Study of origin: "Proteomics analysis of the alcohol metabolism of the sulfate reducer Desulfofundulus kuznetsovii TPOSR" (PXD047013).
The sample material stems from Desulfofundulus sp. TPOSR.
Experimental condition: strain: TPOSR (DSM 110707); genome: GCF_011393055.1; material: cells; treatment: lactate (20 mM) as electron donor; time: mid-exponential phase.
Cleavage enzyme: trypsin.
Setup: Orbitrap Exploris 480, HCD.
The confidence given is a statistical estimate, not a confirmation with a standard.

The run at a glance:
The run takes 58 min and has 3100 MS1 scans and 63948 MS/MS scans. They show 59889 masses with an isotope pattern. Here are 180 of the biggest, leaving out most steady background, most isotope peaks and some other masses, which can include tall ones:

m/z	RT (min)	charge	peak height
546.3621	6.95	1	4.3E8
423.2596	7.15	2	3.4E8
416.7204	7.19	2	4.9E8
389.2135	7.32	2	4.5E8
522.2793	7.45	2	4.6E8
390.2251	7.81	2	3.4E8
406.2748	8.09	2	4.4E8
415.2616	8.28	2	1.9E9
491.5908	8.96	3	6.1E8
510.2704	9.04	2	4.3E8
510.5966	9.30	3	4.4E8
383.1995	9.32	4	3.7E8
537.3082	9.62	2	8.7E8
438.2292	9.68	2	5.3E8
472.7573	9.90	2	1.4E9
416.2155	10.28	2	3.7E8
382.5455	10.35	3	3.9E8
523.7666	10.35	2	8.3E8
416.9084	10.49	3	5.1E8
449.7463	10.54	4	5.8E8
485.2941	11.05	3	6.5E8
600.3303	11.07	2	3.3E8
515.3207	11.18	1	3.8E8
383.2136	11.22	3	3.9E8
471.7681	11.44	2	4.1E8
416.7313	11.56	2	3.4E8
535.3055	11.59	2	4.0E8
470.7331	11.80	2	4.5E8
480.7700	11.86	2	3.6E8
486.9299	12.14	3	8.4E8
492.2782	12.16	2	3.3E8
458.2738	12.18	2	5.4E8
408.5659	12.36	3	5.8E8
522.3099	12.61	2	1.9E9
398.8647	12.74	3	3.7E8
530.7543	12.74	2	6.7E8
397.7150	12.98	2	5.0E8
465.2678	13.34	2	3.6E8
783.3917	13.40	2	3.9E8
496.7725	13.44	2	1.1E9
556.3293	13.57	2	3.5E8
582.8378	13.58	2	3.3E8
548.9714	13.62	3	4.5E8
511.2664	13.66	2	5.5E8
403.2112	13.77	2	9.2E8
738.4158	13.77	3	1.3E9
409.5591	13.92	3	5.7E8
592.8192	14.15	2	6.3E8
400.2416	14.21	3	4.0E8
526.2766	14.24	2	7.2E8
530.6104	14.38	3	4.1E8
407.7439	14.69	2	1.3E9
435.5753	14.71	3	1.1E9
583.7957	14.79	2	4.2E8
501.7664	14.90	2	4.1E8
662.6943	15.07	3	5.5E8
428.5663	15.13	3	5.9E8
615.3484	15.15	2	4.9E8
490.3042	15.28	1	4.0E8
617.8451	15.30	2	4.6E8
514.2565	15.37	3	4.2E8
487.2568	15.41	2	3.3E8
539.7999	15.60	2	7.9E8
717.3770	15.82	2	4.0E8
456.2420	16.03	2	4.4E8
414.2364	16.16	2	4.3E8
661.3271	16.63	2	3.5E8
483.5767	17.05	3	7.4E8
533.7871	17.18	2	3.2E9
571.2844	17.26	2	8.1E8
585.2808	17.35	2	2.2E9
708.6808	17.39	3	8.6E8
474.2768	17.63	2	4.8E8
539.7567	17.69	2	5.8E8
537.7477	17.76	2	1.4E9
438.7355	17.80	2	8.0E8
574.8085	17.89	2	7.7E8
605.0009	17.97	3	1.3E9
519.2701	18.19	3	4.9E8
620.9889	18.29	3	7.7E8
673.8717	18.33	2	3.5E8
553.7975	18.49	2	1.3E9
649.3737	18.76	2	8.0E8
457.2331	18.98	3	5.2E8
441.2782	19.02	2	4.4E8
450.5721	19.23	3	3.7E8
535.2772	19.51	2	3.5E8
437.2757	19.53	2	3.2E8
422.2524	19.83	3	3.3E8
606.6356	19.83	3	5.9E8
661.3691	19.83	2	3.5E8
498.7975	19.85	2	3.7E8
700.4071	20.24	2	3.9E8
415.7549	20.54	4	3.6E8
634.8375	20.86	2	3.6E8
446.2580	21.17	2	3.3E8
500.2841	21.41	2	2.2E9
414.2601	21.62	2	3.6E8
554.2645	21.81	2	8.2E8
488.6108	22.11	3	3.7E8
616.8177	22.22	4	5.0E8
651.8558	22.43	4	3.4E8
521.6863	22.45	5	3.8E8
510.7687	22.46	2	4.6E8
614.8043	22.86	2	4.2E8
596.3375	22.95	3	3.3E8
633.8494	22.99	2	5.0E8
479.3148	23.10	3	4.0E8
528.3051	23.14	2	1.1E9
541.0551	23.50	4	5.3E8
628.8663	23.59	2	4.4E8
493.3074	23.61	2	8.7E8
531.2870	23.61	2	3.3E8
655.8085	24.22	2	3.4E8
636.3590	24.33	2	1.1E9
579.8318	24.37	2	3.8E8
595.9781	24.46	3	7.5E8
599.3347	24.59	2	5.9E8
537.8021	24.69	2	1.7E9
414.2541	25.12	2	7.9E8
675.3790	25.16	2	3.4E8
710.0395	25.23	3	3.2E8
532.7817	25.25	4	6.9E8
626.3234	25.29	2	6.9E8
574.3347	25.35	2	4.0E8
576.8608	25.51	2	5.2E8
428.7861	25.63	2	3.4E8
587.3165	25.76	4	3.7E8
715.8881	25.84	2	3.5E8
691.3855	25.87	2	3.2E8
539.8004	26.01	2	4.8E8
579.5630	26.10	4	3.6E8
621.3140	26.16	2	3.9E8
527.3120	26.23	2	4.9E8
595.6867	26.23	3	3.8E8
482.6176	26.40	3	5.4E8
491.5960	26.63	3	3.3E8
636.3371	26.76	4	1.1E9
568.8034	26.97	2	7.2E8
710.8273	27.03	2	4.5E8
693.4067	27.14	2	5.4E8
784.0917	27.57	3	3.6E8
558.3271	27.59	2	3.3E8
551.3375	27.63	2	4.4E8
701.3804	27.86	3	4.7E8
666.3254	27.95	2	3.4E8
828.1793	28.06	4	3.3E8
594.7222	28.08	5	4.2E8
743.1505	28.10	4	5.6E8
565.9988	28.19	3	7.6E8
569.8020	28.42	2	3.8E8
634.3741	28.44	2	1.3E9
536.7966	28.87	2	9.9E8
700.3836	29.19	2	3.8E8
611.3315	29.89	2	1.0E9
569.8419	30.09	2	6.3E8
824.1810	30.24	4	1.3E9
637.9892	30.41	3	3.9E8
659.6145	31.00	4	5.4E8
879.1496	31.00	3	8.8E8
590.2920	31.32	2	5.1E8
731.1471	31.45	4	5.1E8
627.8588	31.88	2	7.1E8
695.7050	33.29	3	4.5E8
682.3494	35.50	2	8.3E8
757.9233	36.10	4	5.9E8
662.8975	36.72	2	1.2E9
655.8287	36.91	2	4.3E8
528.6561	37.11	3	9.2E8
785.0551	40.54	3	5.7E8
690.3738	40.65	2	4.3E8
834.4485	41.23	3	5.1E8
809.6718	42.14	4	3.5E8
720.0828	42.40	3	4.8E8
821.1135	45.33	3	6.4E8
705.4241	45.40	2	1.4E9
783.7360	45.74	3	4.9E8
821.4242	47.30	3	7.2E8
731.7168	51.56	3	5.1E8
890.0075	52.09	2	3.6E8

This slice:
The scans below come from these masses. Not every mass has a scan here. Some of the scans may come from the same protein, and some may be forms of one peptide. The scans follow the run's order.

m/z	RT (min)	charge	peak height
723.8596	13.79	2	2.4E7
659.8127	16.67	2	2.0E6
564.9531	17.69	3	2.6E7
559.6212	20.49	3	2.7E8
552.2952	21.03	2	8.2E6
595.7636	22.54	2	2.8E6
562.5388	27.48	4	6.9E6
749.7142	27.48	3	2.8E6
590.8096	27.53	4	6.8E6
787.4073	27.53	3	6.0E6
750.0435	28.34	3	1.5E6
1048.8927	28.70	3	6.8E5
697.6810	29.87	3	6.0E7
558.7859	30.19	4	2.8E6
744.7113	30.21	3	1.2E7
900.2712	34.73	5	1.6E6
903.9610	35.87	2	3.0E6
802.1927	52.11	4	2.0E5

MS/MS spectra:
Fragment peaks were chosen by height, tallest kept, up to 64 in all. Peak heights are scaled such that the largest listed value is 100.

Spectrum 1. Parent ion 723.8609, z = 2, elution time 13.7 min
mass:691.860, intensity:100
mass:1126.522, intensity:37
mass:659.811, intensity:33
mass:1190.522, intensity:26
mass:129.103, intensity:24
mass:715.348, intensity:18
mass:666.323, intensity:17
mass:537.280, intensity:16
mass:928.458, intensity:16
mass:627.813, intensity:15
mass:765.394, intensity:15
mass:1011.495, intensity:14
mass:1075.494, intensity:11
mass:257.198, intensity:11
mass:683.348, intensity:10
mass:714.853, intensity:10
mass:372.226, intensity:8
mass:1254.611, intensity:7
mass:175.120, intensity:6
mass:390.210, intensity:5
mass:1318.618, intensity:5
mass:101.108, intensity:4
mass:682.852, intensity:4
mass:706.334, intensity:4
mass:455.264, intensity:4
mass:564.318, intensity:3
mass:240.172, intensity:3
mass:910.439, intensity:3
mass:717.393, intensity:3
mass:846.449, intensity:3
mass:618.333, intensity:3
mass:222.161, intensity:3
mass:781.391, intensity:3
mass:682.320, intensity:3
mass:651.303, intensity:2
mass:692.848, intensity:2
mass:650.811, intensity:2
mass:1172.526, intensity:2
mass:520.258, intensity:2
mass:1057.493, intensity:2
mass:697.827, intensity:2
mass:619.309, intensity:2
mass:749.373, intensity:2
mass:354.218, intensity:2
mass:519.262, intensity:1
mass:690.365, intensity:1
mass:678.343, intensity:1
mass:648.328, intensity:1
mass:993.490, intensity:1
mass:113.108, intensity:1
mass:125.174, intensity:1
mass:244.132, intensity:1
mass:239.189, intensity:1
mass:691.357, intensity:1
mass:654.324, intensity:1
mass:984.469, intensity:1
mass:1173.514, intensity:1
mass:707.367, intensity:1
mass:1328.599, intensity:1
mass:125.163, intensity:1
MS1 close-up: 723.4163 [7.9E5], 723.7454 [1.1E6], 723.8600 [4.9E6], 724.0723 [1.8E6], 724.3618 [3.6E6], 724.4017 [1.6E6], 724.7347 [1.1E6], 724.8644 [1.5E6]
ID: KKDM(ox)YVEFGGTR (prob. 99%)
Source protein: CO-methylating acetyl-CoA synthase (SAMN02745219_00980, A0A1M6DN89, Desulfofundulus thermosubterraneus)
Labelled peaks: 175.120 (y1+) | 390.210 (y4+) | 537.280 (y5+) | 666.323 (y6+) | 765.394 (y7+) | 928.458 (y8+) | 1075.494 (y9+) | 1190.522 (y10+) | 1318.618 (y11+) | 659.811 (y11++) | 257.198 (b2+) | 372.226 (b3+) | 519.262 (b4+) | 682.320 (b5+) | 781.391 (b6+) | 910.439 (b7+) | 520.258 (y5-NH3+) | 1011.495 (y9-CH4SO+) | 1126.522 (y10-CH4SO+) | 1254.611 (y11-CH4SO+) | 627.813 (y11-CH4SO++) | 650.811 (y11-H2O++) | 651.303 (y11-NH3++) | 239.189 (b2-H2O+) | 240.172 (b2-NH3+) | 354.218 (b3-H2O+) | 455.264 (b4-CH4SO+) | 717.393 (b6-CH4SO+) | 101.108 (a1+) | 691.860 (prec-CH4SO++) | 714.853 (prec-H2O++) | 715.348 (prec-NH3++) | 244.132 (internal-KD)

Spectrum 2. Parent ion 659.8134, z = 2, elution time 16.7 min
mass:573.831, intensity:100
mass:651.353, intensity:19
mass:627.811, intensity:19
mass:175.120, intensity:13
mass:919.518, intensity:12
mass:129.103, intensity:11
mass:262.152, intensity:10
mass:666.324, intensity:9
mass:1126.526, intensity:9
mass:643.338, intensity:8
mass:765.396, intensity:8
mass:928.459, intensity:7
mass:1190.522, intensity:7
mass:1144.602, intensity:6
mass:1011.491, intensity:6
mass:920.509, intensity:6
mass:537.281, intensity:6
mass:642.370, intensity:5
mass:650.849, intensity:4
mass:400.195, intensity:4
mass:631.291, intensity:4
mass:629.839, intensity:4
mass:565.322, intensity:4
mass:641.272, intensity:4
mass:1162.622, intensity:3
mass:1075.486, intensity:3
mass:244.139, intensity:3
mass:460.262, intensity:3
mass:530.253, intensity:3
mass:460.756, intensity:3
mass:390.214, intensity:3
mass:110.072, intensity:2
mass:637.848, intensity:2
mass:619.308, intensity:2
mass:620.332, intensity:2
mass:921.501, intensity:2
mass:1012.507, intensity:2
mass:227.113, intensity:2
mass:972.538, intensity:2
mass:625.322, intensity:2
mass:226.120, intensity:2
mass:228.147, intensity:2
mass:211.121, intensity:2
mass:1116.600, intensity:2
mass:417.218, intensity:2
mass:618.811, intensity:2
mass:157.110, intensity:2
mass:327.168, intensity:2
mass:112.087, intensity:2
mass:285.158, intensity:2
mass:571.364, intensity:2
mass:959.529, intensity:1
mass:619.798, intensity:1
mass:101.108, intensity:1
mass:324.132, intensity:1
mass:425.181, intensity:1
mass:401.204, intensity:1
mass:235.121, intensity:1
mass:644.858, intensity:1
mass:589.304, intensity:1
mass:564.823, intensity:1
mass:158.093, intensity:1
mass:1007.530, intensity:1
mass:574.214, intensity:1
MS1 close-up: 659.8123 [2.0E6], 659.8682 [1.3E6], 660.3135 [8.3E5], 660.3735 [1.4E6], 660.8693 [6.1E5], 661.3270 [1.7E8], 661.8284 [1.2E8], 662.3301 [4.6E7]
Relative to scan 1, this peptide measures about 128.10 Da lighter. Recurring here: scan 1's y1+, y4+, y5+, y6+, y7+, y8+, y9+ and y10+.
ID: KDM(ox)YVEFGGTR (prob. 99%)
Source protein: CO-methylating acetyl-CoA synthase (SAMN02745219_00980, A0A1M6DN89, Desulfofundulus thermosubterraneus)
Labelled peaks: 175.120 (y1+) | 390.214 (y4+) | 537.281 (y5+) | 666.324 (y6+) | 765.396 (y7+) | 928.459 (y8+) | 1075.486 (y9+) | 1190.522 (y10+) | 157.110 (y1-H2O+) | 158.093 (y1-NH3+) | 1011.491 (y9-CH4SO+) | 1126.526 (y10-CH4SO+) | 226.120 (b2-H2O+) | 327.168 (b3-CH4SO+) | 589.304 (b5-CH4SO+) | 101.108 (a1+) | 627.811 (prec-CH4SO++) | 112.087 (R-NH3 immonium)

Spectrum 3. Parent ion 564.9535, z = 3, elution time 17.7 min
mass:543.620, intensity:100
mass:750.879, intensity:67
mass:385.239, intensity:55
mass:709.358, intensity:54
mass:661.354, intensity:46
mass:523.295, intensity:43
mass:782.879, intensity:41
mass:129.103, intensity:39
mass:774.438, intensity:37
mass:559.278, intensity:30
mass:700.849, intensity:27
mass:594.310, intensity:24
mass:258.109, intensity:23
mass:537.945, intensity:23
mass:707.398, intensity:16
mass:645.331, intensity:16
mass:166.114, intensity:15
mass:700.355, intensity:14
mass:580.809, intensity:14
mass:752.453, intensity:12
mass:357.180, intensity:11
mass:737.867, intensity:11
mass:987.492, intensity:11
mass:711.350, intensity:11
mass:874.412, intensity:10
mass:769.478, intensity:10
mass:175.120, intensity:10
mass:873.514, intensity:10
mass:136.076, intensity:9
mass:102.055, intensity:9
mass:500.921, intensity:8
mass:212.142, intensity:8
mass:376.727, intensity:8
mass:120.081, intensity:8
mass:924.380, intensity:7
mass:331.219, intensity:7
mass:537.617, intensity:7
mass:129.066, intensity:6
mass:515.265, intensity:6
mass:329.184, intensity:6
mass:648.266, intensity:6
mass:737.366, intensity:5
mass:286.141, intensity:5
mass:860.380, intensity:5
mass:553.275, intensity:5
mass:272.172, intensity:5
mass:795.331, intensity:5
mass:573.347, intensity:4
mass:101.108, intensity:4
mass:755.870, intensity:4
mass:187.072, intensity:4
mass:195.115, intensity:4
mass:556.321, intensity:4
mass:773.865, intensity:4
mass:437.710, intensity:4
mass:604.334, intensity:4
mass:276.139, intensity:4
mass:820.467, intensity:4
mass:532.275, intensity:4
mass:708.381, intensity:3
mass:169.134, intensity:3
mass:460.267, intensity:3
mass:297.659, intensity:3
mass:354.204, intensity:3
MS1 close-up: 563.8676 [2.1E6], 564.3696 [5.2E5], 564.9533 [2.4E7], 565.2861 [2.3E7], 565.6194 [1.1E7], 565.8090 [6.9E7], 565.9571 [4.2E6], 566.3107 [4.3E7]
ID: KM(ox)QEDFEPVLERR (prob. 99%)
Source protein: CO-methylating acetyl-CoA synthase (SAMN02745219_00980, A0A1M6DN89, Desulfofundulus thermosubterraneus)
Labelled peaks: 175.120 (y1+) | 331.219 (y2+) | 166.114 (y2++) | 460.267 (y3+) | 573.347 (y4+) | 769.478 (y6+) | 385.239 (y6++) | 523.295 (y8++) | 580.809 (y9++) | 645.331 (y10++) | 709.358 (y11++) | 782.879 (y12++) | 276.139 (b2+) | 648.266 (b5+) | 795.331 (b6+) | 924.380 (b7+) | 556.321 (y4-NH3+) | 752.453 (y6-NH3+) | 376.727 (y6-NH3++) | 700.355 (y11-H2O++) | 700.849 (y11-NH3++) | 750.879 (y12-CH4SO++) | 773.865 (y12-H2O++) | 212.142 (b2-CH4SO+) | 860.380 (b7-CH4SO+) | 101.108 (a1+) | 543.620 (prec-CH4SO+++) | 559.278 (prec-NH3+++) | 258.109 (internal-QE) | 102.055 (E immonium) | 120.081 (F immonium)

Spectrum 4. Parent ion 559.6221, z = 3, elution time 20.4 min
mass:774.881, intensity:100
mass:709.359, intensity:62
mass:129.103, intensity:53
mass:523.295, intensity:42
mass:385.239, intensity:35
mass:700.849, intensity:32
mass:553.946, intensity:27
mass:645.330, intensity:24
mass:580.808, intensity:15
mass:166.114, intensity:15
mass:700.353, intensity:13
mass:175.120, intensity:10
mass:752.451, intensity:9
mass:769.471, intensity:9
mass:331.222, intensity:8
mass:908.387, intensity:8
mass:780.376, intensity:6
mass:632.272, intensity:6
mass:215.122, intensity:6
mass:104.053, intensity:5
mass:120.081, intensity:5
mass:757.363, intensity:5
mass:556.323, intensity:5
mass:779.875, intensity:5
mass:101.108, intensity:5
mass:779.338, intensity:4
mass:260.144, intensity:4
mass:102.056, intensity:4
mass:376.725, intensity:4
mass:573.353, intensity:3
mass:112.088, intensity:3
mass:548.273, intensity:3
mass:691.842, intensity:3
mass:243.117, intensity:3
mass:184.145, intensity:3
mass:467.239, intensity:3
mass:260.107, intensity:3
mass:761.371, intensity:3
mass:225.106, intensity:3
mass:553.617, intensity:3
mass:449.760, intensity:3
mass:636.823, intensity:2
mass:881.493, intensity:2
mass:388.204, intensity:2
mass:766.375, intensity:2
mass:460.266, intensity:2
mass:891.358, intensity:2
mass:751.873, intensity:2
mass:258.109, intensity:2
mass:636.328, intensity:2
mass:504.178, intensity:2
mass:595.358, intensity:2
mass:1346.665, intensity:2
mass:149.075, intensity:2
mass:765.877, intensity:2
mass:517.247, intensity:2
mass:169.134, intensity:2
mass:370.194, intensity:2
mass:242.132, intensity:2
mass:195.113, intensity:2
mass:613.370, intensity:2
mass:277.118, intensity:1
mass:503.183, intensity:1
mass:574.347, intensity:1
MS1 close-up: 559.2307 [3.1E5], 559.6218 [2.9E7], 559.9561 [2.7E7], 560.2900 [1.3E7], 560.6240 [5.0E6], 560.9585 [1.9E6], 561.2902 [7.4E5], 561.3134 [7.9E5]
Relative to scan 3, this peptide measures about 15.99 Da lighter. Recurring here: scan 3's y3+, y4+, y6+, y6++, y8++, y9++, y10++ and y11++. Moved by the same mass, divided by the ion's charge: scan 3's b2+ to 260.144, b5+ to 632.272, b6+ to 779.338, b7+ to 908.387, y12++ to 774.881.
ID: KMQEDFEPVLERR (prob. 99%)
Source protein: CO-methylating acetyl-CoA synthase (SAMN02745219_00980, A0A1M6DN89, Desulfofundulus thermosubterraneus)
Labelled peaks: 175.120 (y1+) | 331.222 (y2+) | 166.114 (y2++) | 460.266 (y3+) | 573.353 (y4+) | 769.471 (y6+) | 385.239 (y6++) | 449.760 (y7++) | 523.295 (y8++) | 580.808 (y9++) | 645.330 (y10++) | 709.359 (y11++) | 774.881 (y12++) | 260.144 (b2+) | 388.204 (b3+) | 517.247 (b4+) | 632.272 (b5+) | 779.338 (b6+) | 908.387 (b7+) | 751.873 (b12++) | 556.323 (y4-NH3+) | 752.451 (y6-NH3+) | 376.725 (y6-NH3++) | 881.493 (y7-NH3+) | 636.328 (y10-H2O++) | 636.823 (y10-NH3++) | 700.353 (y11-H2O++) | 700.849 (y11-NH3++) | 765.877 (y12-H2O++) | 242.132 (b2-H2O+) | 243.117 (b2-NH3+) | 370.194 (b3-H2O+) | 891.358 (b7-NH3+) | 101.108 (a1+) | 553.617 (prec-H2O+++) | 553.946 (prec-NH3+++) | 258.109 (internal-QE) | 260.107 (internal-MQ) | 277.118 (internal-FE) | 504.178 (internal-MQED) | 595.358 (internal-PVLER) | 102.056 (E immonium) | 104.053 (M immonium) | 112.088 (R-NH3 immonium) | 120.081 (F immonium) | 766.375 (y12-H2O++ isotope)

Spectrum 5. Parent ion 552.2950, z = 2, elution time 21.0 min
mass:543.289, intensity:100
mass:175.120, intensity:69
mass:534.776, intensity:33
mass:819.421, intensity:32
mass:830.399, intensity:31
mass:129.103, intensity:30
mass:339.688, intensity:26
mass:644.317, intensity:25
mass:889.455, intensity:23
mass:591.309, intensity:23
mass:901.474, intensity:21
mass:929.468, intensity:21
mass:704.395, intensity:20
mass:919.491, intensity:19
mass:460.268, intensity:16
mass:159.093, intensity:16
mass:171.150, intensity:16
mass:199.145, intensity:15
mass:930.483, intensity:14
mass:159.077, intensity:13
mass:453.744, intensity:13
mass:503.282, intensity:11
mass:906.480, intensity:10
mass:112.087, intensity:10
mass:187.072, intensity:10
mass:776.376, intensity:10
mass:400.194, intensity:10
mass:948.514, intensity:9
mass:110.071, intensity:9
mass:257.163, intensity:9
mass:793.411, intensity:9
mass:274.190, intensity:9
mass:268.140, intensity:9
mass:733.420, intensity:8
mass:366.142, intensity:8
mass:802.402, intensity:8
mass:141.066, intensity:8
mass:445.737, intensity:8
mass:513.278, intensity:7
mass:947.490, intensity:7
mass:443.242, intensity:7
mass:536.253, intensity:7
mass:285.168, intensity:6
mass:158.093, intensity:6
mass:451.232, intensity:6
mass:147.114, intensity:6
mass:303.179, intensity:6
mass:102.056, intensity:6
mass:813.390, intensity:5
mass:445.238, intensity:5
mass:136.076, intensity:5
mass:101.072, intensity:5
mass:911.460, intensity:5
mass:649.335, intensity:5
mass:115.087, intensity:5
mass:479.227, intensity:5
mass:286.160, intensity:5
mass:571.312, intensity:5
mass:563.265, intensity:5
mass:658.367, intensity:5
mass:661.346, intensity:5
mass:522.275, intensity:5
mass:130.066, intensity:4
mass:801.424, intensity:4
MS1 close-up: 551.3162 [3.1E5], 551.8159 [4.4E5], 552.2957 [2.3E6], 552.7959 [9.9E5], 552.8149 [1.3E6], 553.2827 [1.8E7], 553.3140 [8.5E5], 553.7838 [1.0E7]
ID: QRDIMWVR (prob. 99%)
Source protein: CO-methylating acetyl-CoA synthase (SAMN02745219_00980, A0A1M6DN89, Desulfofundulus thermosubterraneus)
Labelled peaks: 175.120 (y1+) | 274.190 (y2+) | 460.268 (y3+) | 591.309 (y4+) | 704.395 (y5+) | 819.421 (y6+) | 285.168 (b2+) | 400.194 (b3+) | 513.278 (b4+) | 644.317 (b5+) | 830.399 (b6+) | 929.468 (b7+) | 158.093 (y1-NH3+) | 257.163 (y2-NH3+) | 443.242 (y3-NH3+) | 802.402 (y6-NH3+) | 268.140 (b2-NH3+) | 911.460 (b7-H2O+) | 101.072 (a1+) | 901.474 (a7+) | 543.289 (prec-H2O++) | 112.087 (R-NH3 immonium) | 159.093 (W immonium)

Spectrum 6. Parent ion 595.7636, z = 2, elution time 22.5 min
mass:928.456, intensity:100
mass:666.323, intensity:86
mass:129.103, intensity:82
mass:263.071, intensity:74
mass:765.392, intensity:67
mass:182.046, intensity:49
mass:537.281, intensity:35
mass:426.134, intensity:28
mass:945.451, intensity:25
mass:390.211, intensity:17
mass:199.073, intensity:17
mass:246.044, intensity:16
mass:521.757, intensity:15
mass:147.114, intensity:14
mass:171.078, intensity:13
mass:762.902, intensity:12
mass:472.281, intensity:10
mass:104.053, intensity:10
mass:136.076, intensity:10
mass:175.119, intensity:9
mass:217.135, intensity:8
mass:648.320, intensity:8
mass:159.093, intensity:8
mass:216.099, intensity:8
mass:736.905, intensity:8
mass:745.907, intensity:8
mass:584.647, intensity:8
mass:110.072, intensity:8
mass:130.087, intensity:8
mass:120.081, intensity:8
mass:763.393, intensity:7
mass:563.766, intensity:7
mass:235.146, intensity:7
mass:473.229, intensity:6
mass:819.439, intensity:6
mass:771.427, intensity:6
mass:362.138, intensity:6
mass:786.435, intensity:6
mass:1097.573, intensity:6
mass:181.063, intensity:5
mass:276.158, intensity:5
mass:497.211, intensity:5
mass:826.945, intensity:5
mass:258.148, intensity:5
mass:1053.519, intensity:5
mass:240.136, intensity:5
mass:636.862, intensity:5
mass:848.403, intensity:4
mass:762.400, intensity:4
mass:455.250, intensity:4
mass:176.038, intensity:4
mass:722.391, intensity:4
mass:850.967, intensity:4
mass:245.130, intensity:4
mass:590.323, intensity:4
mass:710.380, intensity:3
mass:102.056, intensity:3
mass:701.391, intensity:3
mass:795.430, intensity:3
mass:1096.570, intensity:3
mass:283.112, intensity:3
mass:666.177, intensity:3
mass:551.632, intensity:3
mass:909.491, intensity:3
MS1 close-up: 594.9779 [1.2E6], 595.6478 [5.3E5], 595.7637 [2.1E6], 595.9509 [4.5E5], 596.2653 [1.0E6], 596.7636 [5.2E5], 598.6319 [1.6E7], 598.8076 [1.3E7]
Relative to scan 2, this peptide measures about 128.10 Da lighter. The peaks in common include scan 2's y1+, y4+, y5+, y6+, y7+ and y8+.
ID: DM(ox)YVEFGGTR (prob. 99%)
Source protein: CO-methylating acetyl-CoA synthase (SAMN02745219_00980, A0A1M6DN89, Desulfofundulus thermosubterraneus)
Labelled peaks: 175.119 (y1+) | 390.211 (y4+) | 537.281 (y5+) | 666.323 (y6+) | 765.392 (y7+) | 928.456 (y8+) | 263.071 (b2+) | 426.134 (b3+) | 199.073 (b2-CH4SO+) | 362.138 (b3-CH4SO+) | 563.766 (prec-CH4SO++) | 216.099 (internal-GGT) | 102.056 (E immonium) | 104.053 (M immonium) | 120.081 (F immonium) | 136.076 (Y immonium)

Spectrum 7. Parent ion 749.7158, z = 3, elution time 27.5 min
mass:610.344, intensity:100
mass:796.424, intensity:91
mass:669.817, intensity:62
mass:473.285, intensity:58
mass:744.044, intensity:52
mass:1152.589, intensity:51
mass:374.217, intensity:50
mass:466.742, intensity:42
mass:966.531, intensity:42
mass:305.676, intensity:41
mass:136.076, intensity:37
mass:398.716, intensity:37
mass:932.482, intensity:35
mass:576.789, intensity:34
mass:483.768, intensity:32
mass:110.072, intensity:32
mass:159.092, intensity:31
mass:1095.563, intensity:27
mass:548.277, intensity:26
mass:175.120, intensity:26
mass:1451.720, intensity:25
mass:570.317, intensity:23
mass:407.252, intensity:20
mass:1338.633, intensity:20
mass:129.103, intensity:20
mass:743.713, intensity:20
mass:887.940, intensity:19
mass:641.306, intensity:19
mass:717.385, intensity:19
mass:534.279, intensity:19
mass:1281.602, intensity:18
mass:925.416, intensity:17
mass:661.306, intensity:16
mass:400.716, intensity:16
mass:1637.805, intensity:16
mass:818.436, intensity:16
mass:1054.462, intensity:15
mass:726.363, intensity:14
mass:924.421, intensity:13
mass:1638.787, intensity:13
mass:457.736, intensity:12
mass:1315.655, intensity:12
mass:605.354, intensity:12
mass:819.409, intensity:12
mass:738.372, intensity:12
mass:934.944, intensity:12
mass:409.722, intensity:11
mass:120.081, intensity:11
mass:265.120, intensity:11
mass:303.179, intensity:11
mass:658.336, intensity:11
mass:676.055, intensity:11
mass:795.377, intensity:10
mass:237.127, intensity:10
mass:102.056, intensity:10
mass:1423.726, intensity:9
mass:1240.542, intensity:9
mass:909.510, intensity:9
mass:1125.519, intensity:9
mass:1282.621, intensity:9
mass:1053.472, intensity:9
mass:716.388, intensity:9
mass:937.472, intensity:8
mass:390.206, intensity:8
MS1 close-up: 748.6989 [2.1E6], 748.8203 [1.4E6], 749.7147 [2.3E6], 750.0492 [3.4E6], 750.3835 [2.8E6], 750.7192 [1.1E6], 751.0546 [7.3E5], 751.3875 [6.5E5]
ID: RIHYFTNYGEGLWHVAQR (prob. 99%)
Source protein: CO-methylating acetyl-CoA synthase (SAMN02745219_00980, A0A1M6DN89, Desulfofundulus thermosubterraneus)
Labelled peaks: 175.120 (y1+) | 303.179 (y2+) | 374.217 (y3+) | 473.285 (y4+) | 610.344 (y5+) | 305.676 (y5++) | 796.424 (y6+) | 398.716 (y6++) | 909.510 (y7+) | 966.531 (y8+) | 483.768 (y8++) | 1095.563 (y9+) | 1152.589 (y10+) | 1315.655 (y11+) | 658.336 (y11++) | 407.252 (b3+) | 570.317 (b4+) | 717.385 (b5+) | 818.436 (b6+) | 409.722 (b6++) | 932.482 (b7+) | 466.742 (b7++) | 548.277 (b8++) | 576.789 (b9++) | 1281.602 (b10+) | 641.306 (b10++) | 1338.633 (b11+) | 669.817 (b11++) | 1451.720 (b12+) | 726.363 (b12++) | 1637.805 (b13+) | 819.409 (b13++) | 887.940 (b14++) | 937.472 (b15++) | 390.206 (y6-NH3++) | 400.716 (b6-H2O++) | 457.736 (b7-H2O++) | 661.306 (b11-NH3++) | 1423.726 (a12+) | 743.713 (prec-H2O+++) | 744.044 (prec-NH3+++) | 102.056 (E immonium) | 110.072 (H immonium) | 120.081 (F immonium) | 136.076 (Y immonium) | 159.092 (W immonium)

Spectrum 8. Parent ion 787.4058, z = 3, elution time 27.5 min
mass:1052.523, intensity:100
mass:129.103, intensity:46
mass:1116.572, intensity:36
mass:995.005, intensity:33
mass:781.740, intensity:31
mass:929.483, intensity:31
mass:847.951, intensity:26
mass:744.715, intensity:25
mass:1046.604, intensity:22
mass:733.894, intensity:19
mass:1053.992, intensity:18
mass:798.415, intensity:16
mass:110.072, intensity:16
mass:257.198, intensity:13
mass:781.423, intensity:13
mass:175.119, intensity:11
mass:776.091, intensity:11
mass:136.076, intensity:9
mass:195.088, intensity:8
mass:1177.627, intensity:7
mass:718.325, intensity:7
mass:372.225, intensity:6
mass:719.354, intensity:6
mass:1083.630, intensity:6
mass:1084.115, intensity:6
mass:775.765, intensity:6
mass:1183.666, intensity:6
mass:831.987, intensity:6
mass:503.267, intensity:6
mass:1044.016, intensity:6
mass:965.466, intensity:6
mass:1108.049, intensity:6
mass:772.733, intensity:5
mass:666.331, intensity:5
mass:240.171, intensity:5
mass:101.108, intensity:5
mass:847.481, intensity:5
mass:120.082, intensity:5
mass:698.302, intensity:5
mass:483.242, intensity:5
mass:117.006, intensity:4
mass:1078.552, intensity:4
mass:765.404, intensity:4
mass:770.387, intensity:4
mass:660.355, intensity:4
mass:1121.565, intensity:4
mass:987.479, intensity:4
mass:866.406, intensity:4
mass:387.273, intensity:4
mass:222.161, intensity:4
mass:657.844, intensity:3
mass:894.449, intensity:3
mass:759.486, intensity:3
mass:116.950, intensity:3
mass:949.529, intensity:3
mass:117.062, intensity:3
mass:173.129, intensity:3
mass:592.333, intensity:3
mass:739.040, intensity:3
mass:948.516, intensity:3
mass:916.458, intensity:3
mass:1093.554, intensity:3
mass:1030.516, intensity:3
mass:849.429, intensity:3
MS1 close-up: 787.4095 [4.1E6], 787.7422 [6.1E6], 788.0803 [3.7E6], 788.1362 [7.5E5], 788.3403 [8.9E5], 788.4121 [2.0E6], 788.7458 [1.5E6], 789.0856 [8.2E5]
Relative to scan 1, this peptide measures about 913.49 Da heavier. Shared peaks include scan 1's b2+, b3+ and y1+. Moved by the same mass, divided by the ion's charge: scan 1's y11++ to 1116.572 (y19++ here).
ID: KKDMYVEFGGTRTPSFELVR (prob. 90%)
Source protein: CO-methylating acetyl-CoA synthase (SAMN02745219_00980, A0A1M6DN89, Desulfofundulus thermosubterraneus)
Labelled peaks: 175.119 (y1+) | 387.273 (y3+) | 948.516 (y8+) | 660.355 (y12++) | 733.894 (y13++) | 798.415 (y14++) | 847.951 (y15++) | 929.483 (y16++) | 995.005 (y17++) | 1052.523 (y18++) | 1116.572 (y19++) | 744.715 (y19+++) | 257.198 (b2+) | 129.103 (b2++) | 372.225 (b3+) | 503.267 (b4+) | 666.331 (b5+) | 765.404 (b6+) | 894.449 (b7+) | 849.429 (b15++) | 987.479 (b17++) | 1044.016 (b18++) | 1093.554 (b19++) | 1108.049 (y19-NH3++) | 240.171 (b2-NH3+) | 101.108 (a1+) | 781.740 (prec-NH3+++) | 120.082 (F immonium) | 136.076 (Y immonium)

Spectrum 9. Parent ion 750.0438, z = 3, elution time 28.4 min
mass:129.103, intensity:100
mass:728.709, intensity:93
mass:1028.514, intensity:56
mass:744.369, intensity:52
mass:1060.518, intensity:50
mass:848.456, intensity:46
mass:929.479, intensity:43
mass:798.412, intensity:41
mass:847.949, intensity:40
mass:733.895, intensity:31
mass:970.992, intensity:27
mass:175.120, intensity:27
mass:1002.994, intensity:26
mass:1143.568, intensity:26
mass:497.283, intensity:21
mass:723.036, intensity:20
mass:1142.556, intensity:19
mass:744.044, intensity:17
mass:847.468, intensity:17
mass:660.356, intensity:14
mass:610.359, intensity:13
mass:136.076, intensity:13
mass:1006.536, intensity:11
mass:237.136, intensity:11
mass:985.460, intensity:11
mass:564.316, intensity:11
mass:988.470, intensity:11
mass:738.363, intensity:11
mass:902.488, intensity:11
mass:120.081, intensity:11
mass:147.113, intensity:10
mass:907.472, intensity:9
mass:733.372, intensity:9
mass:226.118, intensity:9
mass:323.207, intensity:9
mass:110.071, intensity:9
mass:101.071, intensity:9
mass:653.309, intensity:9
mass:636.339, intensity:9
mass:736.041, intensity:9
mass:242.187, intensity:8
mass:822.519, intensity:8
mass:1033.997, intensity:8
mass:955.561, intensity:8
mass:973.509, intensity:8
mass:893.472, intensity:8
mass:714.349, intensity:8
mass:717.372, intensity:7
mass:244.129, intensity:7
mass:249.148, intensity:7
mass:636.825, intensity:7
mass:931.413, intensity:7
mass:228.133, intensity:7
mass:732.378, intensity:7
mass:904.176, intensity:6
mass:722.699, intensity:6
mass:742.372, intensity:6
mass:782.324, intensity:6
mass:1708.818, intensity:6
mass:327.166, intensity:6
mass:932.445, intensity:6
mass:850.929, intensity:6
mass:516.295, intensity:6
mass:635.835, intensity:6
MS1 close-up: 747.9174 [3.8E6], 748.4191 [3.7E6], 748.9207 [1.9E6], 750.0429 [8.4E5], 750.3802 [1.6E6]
Relative to scan 8, the neutral mass is about 112.09 Da lighter. Recurring here: that scan's y1+, y12++, y13++, y14++, y15++ and y16++. Shifted by that mass, divided by the ion's charge: that scan's b6+ to 653.309 (b5+ here), y19++ to 1060.518 (y18++ here).
ID: KDM(ox)YVEFGGTRTPSFELVR (prob. 99%)
Source protein: CO-methylating acetyl-CoA synthase (SAMN02745219_00980, A0A1M6DN89, Desulfofundulus thermosubterraneus)
Labelled peaks: 175.120 (y1+) | 847.468 (y7+) | 660.356 (y12++) | 733.895 (y13++) | 798.412 (y14++) | 847.949 (y15++) | 929.479 (y16++) | 1002.994 (y17++) | 1060.518 (y18++) | 244.129 (b2+) | 653.309 (b5+) | 931.413 (b16++) | 970.992 (y17-CH4SO++) | 226.118 (b2-H2O+) | 327.166 (b3-CH4SO+) | 1028.514 (b18-H2O++) | 728.709 (prec-CH4SO+++) | 744.044 (prec-H2O+++) | 744.369 (prec-NH3+++) | 120.081 (F immonium) | 136.076 (Y immonium) | 848.456 (y15++ isotope)

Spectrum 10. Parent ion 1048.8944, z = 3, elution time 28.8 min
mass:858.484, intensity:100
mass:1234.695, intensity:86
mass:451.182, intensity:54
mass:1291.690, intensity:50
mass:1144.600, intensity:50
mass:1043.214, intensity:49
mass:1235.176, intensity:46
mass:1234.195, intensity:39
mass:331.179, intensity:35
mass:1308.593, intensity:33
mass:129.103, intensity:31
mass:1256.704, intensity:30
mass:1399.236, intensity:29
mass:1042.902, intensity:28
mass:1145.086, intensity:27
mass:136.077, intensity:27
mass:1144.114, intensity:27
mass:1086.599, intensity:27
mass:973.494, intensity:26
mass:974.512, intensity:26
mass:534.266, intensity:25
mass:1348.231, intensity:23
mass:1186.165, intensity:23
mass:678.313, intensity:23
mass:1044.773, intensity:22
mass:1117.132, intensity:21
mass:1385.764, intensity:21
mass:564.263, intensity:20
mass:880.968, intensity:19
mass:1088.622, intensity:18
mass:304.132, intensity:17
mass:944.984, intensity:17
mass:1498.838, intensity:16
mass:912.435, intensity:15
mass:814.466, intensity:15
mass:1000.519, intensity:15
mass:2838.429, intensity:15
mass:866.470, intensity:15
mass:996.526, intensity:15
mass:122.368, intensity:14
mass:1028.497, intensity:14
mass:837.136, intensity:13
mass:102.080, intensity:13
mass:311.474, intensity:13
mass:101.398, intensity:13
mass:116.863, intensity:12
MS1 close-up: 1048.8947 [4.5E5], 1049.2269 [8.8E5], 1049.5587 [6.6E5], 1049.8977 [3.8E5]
ID: ASYEINPHGPNQPIKLEGLIDPVKGQW(ox)K (prob. 40%)
Source protein: CO-methylating acetyl-CoA synthase (SAMN02745219_00980, A0A1M6DN89, Desulfofundulus thermosubterraneus), if the peptide is right
Labelled peaks: 534.266 (y4+) | 858.484 (y7+) | 973.494 (y8+) | 1086.599 (y9+) | 1256.704 (y11+) | 1385.764 (y12+) | 1498.838 (y13+) | 1088.622 (y19++) | 1117.132 (y20++) | 1234.195 (y22++) | 451.182 (b4+) | 564.263 (b5+) | 678.313 (b6+) | 912.435 (b8+) | 1308.593 (b12+) | 944.984 (b17++) | 129.103 (y1-H2O+) | 331.179 (y2-H2O+) | 304.132 (b3-H2O+) | 1042.902 (prec-H2O+++) | 1043.214 (prec-NH3+++) | 136.077 (Y immonium) | 1234.695 (y22++ isotope)

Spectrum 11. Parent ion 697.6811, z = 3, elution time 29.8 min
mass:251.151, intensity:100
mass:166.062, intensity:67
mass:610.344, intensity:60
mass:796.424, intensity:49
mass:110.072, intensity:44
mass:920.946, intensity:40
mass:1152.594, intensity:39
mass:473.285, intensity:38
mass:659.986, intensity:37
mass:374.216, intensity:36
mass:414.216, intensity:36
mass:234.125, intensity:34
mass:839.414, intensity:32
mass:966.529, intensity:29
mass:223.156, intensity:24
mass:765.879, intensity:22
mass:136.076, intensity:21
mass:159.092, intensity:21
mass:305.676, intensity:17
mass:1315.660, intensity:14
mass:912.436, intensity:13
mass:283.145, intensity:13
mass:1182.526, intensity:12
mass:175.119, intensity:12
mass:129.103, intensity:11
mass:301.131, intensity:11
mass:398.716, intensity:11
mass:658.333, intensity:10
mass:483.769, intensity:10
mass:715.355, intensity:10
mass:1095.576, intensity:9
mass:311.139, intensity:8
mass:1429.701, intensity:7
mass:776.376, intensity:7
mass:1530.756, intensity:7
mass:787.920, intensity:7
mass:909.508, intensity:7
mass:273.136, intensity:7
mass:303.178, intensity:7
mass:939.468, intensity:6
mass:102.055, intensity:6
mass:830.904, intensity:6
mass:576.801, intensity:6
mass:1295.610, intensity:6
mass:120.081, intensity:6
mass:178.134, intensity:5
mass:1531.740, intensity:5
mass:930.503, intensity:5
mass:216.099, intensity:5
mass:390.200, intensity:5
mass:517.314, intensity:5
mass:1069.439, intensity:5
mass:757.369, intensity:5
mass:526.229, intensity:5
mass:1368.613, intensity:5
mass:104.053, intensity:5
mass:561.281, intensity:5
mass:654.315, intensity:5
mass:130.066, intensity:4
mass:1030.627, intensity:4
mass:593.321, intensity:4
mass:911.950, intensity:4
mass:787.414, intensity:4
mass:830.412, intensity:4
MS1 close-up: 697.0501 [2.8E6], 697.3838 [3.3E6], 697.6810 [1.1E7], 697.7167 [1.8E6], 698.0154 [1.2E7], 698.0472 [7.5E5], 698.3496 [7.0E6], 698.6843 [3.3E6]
Against scan 7, the neutral mass is about 156.10 Da lighter. Shared peaks include scan 7's y6++, y7+, y8+, y8++, y9+, y10+, y11+ and y11++. Moved by the same mass: that scan's b3+ to 251.151 (b2+ here), b4+ to 414.216 (b3+ here), b5+ to 561.281 (b4+ here), b7+ to 776.376 (b6+ here), b11+ to 1182.526 (b10+ here).
ID: IHYFTNYGEGLWHVAQR (prob. 99%)
Source protein: CO-methylating acetyl-CoA synthase (SAMN02745219_00980, A0A1M6DN89, Desulfofundulus thermosubterraneus)
Labelled peaks: 175.119 (y1+) | 303.178 (y2+) | 374.216 (y3+) | 473.285 (y4+) | 610.344 (y5+) | 305.676 (y5++) | 796.424 (y6+) | 398.716 (y6++) | 909.508 (y7+) | 966.529 (y8+) | 483.769 (y8++) | 1095.576 (y9+) | 1152.594 (y10+) | 576.801 (y10++) | 1315.660 (y11+) | 658.333 (y11++) | 1429.701 (y12+) | 715.355 (y12++) | 1530.756 (y13+) | 765.879 (y13++) | 839.414 (y14++) | 920.946 (y15++) | 659.986 (y16+++) | 251.151 (b2+) | 414.216 (b3+) | 561.281 (b4+) | 776.376 (b6+) | 1182.526 (b10+) | 1295.610 (b11+) | 593.321 (y5-NH3+) | 390.200 (y6-NH3++) | 757.369 (y13-NH3++) | 830.412 (y14-H2O++) | 830.904 (y14-NH3++) | 912.436 (y15-NH3++) | 223.156 (a2+) | 216.099 (internal-TN) | 273.136 (internal-HY-CO) | 283.145 (internal-YF-CO) | 301.131 (internal-HY) | 311.139 (internal-YF) | 526.229 (internal-YFTN) | 102.055 (E immonium) | 110.072 (H immonium) | 120.081 (F immonium) | 136.076 (Y immonium) | 159.092 (W immonium)

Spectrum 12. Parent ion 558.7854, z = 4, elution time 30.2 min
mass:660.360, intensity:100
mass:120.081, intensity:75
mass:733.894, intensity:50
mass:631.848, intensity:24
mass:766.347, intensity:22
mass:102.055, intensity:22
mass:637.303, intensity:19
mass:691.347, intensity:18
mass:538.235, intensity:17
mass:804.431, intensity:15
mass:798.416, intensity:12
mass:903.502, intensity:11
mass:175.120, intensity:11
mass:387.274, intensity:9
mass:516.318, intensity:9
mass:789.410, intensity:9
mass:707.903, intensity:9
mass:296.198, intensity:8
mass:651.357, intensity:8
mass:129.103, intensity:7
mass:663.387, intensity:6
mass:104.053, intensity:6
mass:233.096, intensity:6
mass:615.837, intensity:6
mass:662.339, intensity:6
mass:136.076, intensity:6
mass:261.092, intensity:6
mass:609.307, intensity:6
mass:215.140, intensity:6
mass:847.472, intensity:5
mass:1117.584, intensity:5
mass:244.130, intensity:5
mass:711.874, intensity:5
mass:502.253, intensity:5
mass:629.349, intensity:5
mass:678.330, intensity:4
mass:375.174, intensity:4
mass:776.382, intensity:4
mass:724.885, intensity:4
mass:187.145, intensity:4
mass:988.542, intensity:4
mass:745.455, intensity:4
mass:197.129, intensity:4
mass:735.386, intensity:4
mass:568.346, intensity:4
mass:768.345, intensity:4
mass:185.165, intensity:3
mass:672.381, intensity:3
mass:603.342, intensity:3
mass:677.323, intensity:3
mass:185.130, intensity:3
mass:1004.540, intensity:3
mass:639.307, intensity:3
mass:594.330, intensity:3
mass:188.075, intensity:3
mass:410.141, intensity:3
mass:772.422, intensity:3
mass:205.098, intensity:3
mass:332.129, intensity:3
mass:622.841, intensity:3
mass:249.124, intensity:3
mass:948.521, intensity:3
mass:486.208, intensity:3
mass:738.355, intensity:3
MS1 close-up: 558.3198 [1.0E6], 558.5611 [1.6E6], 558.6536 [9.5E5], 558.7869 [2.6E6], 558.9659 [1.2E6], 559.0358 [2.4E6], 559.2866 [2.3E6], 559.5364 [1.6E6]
Against scan 9, the neutral mass is about 16.00 Da lighter. Shared peaks include that scan's b2+, y1+, y7+, y12++, y13++ and y14++. Shifted by that mass: that scan's b5+ to 637.303.
ID: KDMYVEFGGTRTPSFELVR (prob. 99%)
Source protein: CO-methylating acetyl-CoA synthase (SAMN02745219_00980, A0A1M6DN89, Desulfofundulus thermosubterraneus)
Labelled peaks: 175.120 (y1+) | 387.274 (y3+) | 516.318 (y4+) | 663.387 (y5+) | 847.472 (y7+) | 948.521 (y8+) | 603.342 (y10++) | 631.848 (y11++) | 660.360 (y12++) | 733.894 (y13++) | 798.416 (y14++) | 244.130 (b2+) | 375.174 (b3+) | 538.235 (b4+) | 637.303 (b5+) | 766.347 (b6+) | 594.330 (y10-H2O++) | 622.841 (y11-H2O++) | 651.357 (y12-H2O++) | 724.885 (y13-H2O++) | 789.410 (y14-H2O++) | 609.307 (a5+) | 738.355 (a6+) | 205.098 (internal-FG) | 410.141 (internal-DMY) | 102.055 (E immonium) | 104.053 (M immonium) | 120.081 (F immonium) | 136.076 (Y immonium)

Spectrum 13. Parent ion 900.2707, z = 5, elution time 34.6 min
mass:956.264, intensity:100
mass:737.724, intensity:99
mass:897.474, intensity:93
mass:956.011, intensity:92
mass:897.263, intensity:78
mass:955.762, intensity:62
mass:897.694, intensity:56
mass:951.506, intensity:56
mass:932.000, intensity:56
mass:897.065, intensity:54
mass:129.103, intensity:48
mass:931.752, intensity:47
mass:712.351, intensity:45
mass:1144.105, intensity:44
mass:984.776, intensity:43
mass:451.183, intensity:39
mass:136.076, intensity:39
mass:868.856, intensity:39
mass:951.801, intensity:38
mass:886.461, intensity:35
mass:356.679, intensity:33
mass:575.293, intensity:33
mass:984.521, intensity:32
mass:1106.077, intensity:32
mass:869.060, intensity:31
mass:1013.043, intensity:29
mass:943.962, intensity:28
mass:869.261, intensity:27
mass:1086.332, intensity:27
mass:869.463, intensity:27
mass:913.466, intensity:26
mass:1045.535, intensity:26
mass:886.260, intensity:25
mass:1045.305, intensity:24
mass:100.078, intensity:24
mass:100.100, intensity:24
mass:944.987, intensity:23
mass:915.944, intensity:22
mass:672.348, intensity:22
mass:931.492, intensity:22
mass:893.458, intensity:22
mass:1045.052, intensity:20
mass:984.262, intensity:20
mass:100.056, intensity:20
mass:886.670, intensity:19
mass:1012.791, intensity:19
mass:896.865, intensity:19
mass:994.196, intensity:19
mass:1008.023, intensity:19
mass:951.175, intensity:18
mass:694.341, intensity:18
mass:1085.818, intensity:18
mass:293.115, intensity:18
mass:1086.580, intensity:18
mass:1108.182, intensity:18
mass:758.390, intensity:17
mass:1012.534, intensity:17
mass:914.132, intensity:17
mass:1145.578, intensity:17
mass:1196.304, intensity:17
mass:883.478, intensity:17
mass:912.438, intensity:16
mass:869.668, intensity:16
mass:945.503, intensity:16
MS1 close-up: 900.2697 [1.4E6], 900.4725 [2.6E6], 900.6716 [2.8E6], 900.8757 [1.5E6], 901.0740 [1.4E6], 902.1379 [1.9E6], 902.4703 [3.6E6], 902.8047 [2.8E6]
ID: ASYEINPHGPNQPIKLEGLIDPVKGQWKSVNEFVHANSQR (prob. 90%)
Source protein: CO-methylating acetyl-CoA synthase (SAMN02745219_00980, A0A1M6DN89, Desulfofundulus thermosubterraneus)
Labelled peaks: 575.293 (y5+) | 712.351 (y6+) | 356.679 (y6++) | 694.341 (y12++) | 758.390 (y13++) | 943.962 (y16++) | 1008.023 (y17++) | 672.348 (y17+++) | 1106.077 (y19++) | 737.724 (y19+++) | 913.466 (y24+++) | 951.175 (y25+++) | 451.183 (b4+) | 912.438 (b8+) | 944.987 (b17++) | 1086.580 (b20++) | 1144.105 (b21++) | 896.865 (prec-NH3^5) | 136.076 (Y immonium) | 897.065 (prec-NH3^5 isotope) | 897.263 (prec-NH3^5 2nd isotope) | 951.506 (y25+++ isotope)

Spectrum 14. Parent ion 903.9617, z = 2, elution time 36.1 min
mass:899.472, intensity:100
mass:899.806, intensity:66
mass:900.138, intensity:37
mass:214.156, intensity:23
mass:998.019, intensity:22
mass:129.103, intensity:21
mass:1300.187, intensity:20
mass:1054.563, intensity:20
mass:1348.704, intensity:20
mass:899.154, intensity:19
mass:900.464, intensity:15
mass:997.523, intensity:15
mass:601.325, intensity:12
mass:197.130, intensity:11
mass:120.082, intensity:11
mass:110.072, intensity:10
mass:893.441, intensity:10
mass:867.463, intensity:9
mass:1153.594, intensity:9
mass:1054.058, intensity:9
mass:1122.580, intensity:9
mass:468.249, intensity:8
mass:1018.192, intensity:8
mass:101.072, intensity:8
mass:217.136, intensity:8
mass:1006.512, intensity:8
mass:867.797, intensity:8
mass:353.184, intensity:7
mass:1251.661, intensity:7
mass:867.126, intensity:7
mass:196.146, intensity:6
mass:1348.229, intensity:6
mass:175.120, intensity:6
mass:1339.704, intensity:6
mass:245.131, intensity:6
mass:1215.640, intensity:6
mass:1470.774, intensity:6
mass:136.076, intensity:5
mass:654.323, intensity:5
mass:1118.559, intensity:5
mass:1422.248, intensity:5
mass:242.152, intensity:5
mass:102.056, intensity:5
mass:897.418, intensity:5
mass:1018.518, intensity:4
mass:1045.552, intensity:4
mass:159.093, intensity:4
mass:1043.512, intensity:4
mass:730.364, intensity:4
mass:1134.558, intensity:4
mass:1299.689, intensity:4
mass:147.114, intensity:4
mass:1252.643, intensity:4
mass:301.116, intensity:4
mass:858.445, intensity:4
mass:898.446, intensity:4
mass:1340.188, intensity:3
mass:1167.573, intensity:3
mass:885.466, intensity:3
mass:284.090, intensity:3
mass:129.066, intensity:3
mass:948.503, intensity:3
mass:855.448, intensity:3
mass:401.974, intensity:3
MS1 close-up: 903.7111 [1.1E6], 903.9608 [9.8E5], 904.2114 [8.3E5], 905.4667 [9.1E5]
ID: (pyro)-QIKDWFIYEPDLEK (prob. 90%)
Source protein: CO-methylating acetyl-CoA synthase (SAMN02745219_00980, A0A1M6DN89, Desulfofundulus thermosubterraneus)
Labelled peaks: 147.114 (y1+) | 601.325 (y5+) | 730.364 (y6+) | 893.441 (y7+) | 1006.512 (y8+) | 1153.594 (y9+) | 468.249 (b4+) | 654.323 (b5+) | 129.103 (y1-H2O+) | 197.130 (a2+) | 101.072 (Q immonium) | 102.056 (E immonium) | 120.082 (F immonium) | 136.076 (Y immonium) | 159.093 (W immonium)

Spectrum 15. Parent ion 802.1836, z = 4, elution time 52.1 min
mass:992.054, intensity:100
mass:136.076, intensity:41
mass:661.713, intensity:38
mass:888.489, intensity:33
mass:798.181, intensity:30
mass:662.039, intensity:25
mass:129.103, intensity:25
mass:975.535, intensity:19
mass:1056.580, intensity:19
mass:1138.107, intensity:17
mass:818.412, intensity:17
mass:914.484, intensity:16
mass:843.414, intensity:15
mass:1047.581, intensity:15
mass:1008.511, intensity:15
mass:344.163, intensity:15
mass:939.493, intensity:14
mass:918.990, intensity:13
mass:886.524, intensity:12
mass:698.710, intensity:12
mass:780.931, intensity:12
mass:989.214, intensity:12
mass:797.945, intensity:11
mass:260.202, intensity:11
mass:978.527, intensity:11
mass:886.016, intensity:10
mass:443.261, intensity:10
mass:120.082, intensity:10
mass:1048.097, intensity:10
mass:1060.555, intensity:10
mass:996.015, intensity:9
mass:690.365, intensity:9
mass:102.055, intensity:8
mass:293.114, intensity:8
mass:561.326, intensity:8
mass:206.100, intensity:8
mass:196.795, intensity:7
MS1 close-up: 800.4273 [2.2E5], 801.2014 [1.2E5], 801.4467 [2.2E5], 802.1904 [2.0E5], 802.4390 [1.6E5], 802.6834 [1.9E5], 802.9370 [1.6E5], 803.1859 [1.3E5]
ID: QIKDWFIYEPDLEKAIQLGMELREIK (prob. 60%)
Source protein: CO-methylating acetyl-CoA synthase (SAMN02745219_00980, A0A1M6DN89, Desulfofundulus thermosubterraneus), if the peptide is right
Labelled peaks: 260.202 (y2+) | 975.535 (y8+) | 886.016 (y15++) | 992.054 (y17++) | 661.713 (y17+++) | 1056.580 (y18++) | 1138.107 (y19++) | 818.412 (b6+) | 129.103 (y1-H2O+) | 1047.581 (y18-H2O++) | 914.484 (b7-NH3+) | 293.114 (internal-YE) | 102.055 (E immonium) | 120.082 (F immonium) | 136.076 (Y immonium) | 886.524 (y15++ isotope)

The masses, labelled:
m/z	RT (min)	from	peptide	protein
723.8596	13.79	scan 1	KKDM(ox)YVEFGGTR	CO-methylating acetyl-CoA synthase (A0A1M6DN89)
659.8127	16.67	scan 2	KDM(ox)YVEFGGTR	CO-methylating acetyl-CoA synthase (A0A1M6DN89)
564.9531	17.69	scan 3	KM(ox)QEDFEPVLERR	CO-methylating acetyl-CoA synthase (A0A1M6DN89)
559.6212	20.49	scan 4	KMQEDFEPVLERR	CO-methylating acetyl-CoA synthase (A0A1M6DN89)
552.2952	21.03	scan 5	QRDIMWVR	CO-methylating acetyl-CoA synthase (A0A1M6DN89)
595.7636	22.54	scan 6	DM(ox)YVEFGGTR	CO-methylating acetyl-CoA synthase (A0A1M6DN89)
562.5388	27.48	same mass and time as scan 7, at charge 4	RIHYFTNYGEGLWHVAQR	CO-methylating acetyl-CoA synthase (A0A1M6DN89)
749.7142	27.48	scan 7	RIHYFTNYGEGLWHVAQR	CO-methylating acetyl-CoA synthase (A0A1M6DN89)
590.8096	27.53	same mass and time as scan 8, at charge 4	KKDMYVEFGGTRTPSFELVR	CO-methylating acetyl-CoA synthase (A0A1M6DN89)
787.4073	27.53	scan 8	KKDMYVEFGGTRTPSFELVR	CO-methylating acetyl-CoA synthase (A0A1M6DN89)
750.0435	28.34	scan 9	KDM(ox)YVEFGGTRTPSFELVR	CO-methylating acetyl-CoA synthase (A0A1M6DN89)
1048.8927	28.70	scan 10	ASYEINPHGPNQPIKLEGLIDPVKGQW(ox)K (only a guess)	CO-methylating acetyl-CoA synthase (A0A1M6DN89), if the peptide is right
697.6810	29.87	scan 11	IHYFTNYGEGLWHVAQR	CO-methylating acetyl-CoA synthase (A0A1M6DN89)
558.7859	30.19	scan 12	KDMYVEFGGTRTPSFELVR	CO-methylating acetyl-CoA synthase (A0A1M6DN89)
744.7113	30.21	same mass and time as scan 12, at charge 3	KDMYVEFGGTRTPSFELVR	CO-methylating acetyl-CoA synthase (A0A1M6DN89)
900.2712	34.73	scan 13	ASYEINPHGPNQPIKLEGLIDPVKGQWKSVNEFVHANSQR	CO-methylating acetyl-CoA synthase (A0A1M6DN89)
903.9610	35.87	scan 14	(pyro)-QIKDWFIYEPDLEK	CO-methylating acetyl-CoA synthase (A0A1M6DN89)
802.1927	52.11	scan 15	QIKDWFIYEPDLEKAIQLGMELREIK (uncertain)	CO-methylating acetyl-CoA synthase (A0A1M6DN89), if the peptide is right

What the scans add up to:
- Scans 1, 2, 3, 4, 5, 6, 7, 8, 9, 11, 12, 13 and 14: 11 peptides of CO-methylating acetyl-CoA synthase (SAMN02745219_00980, A0A1M6DN89, Desulfofundulus thermosubterraneus). These scans cover residues 290-303, 338-357, 397-432 and 541-580 of its 732 residues. Scans 10 and 15 may belong here too.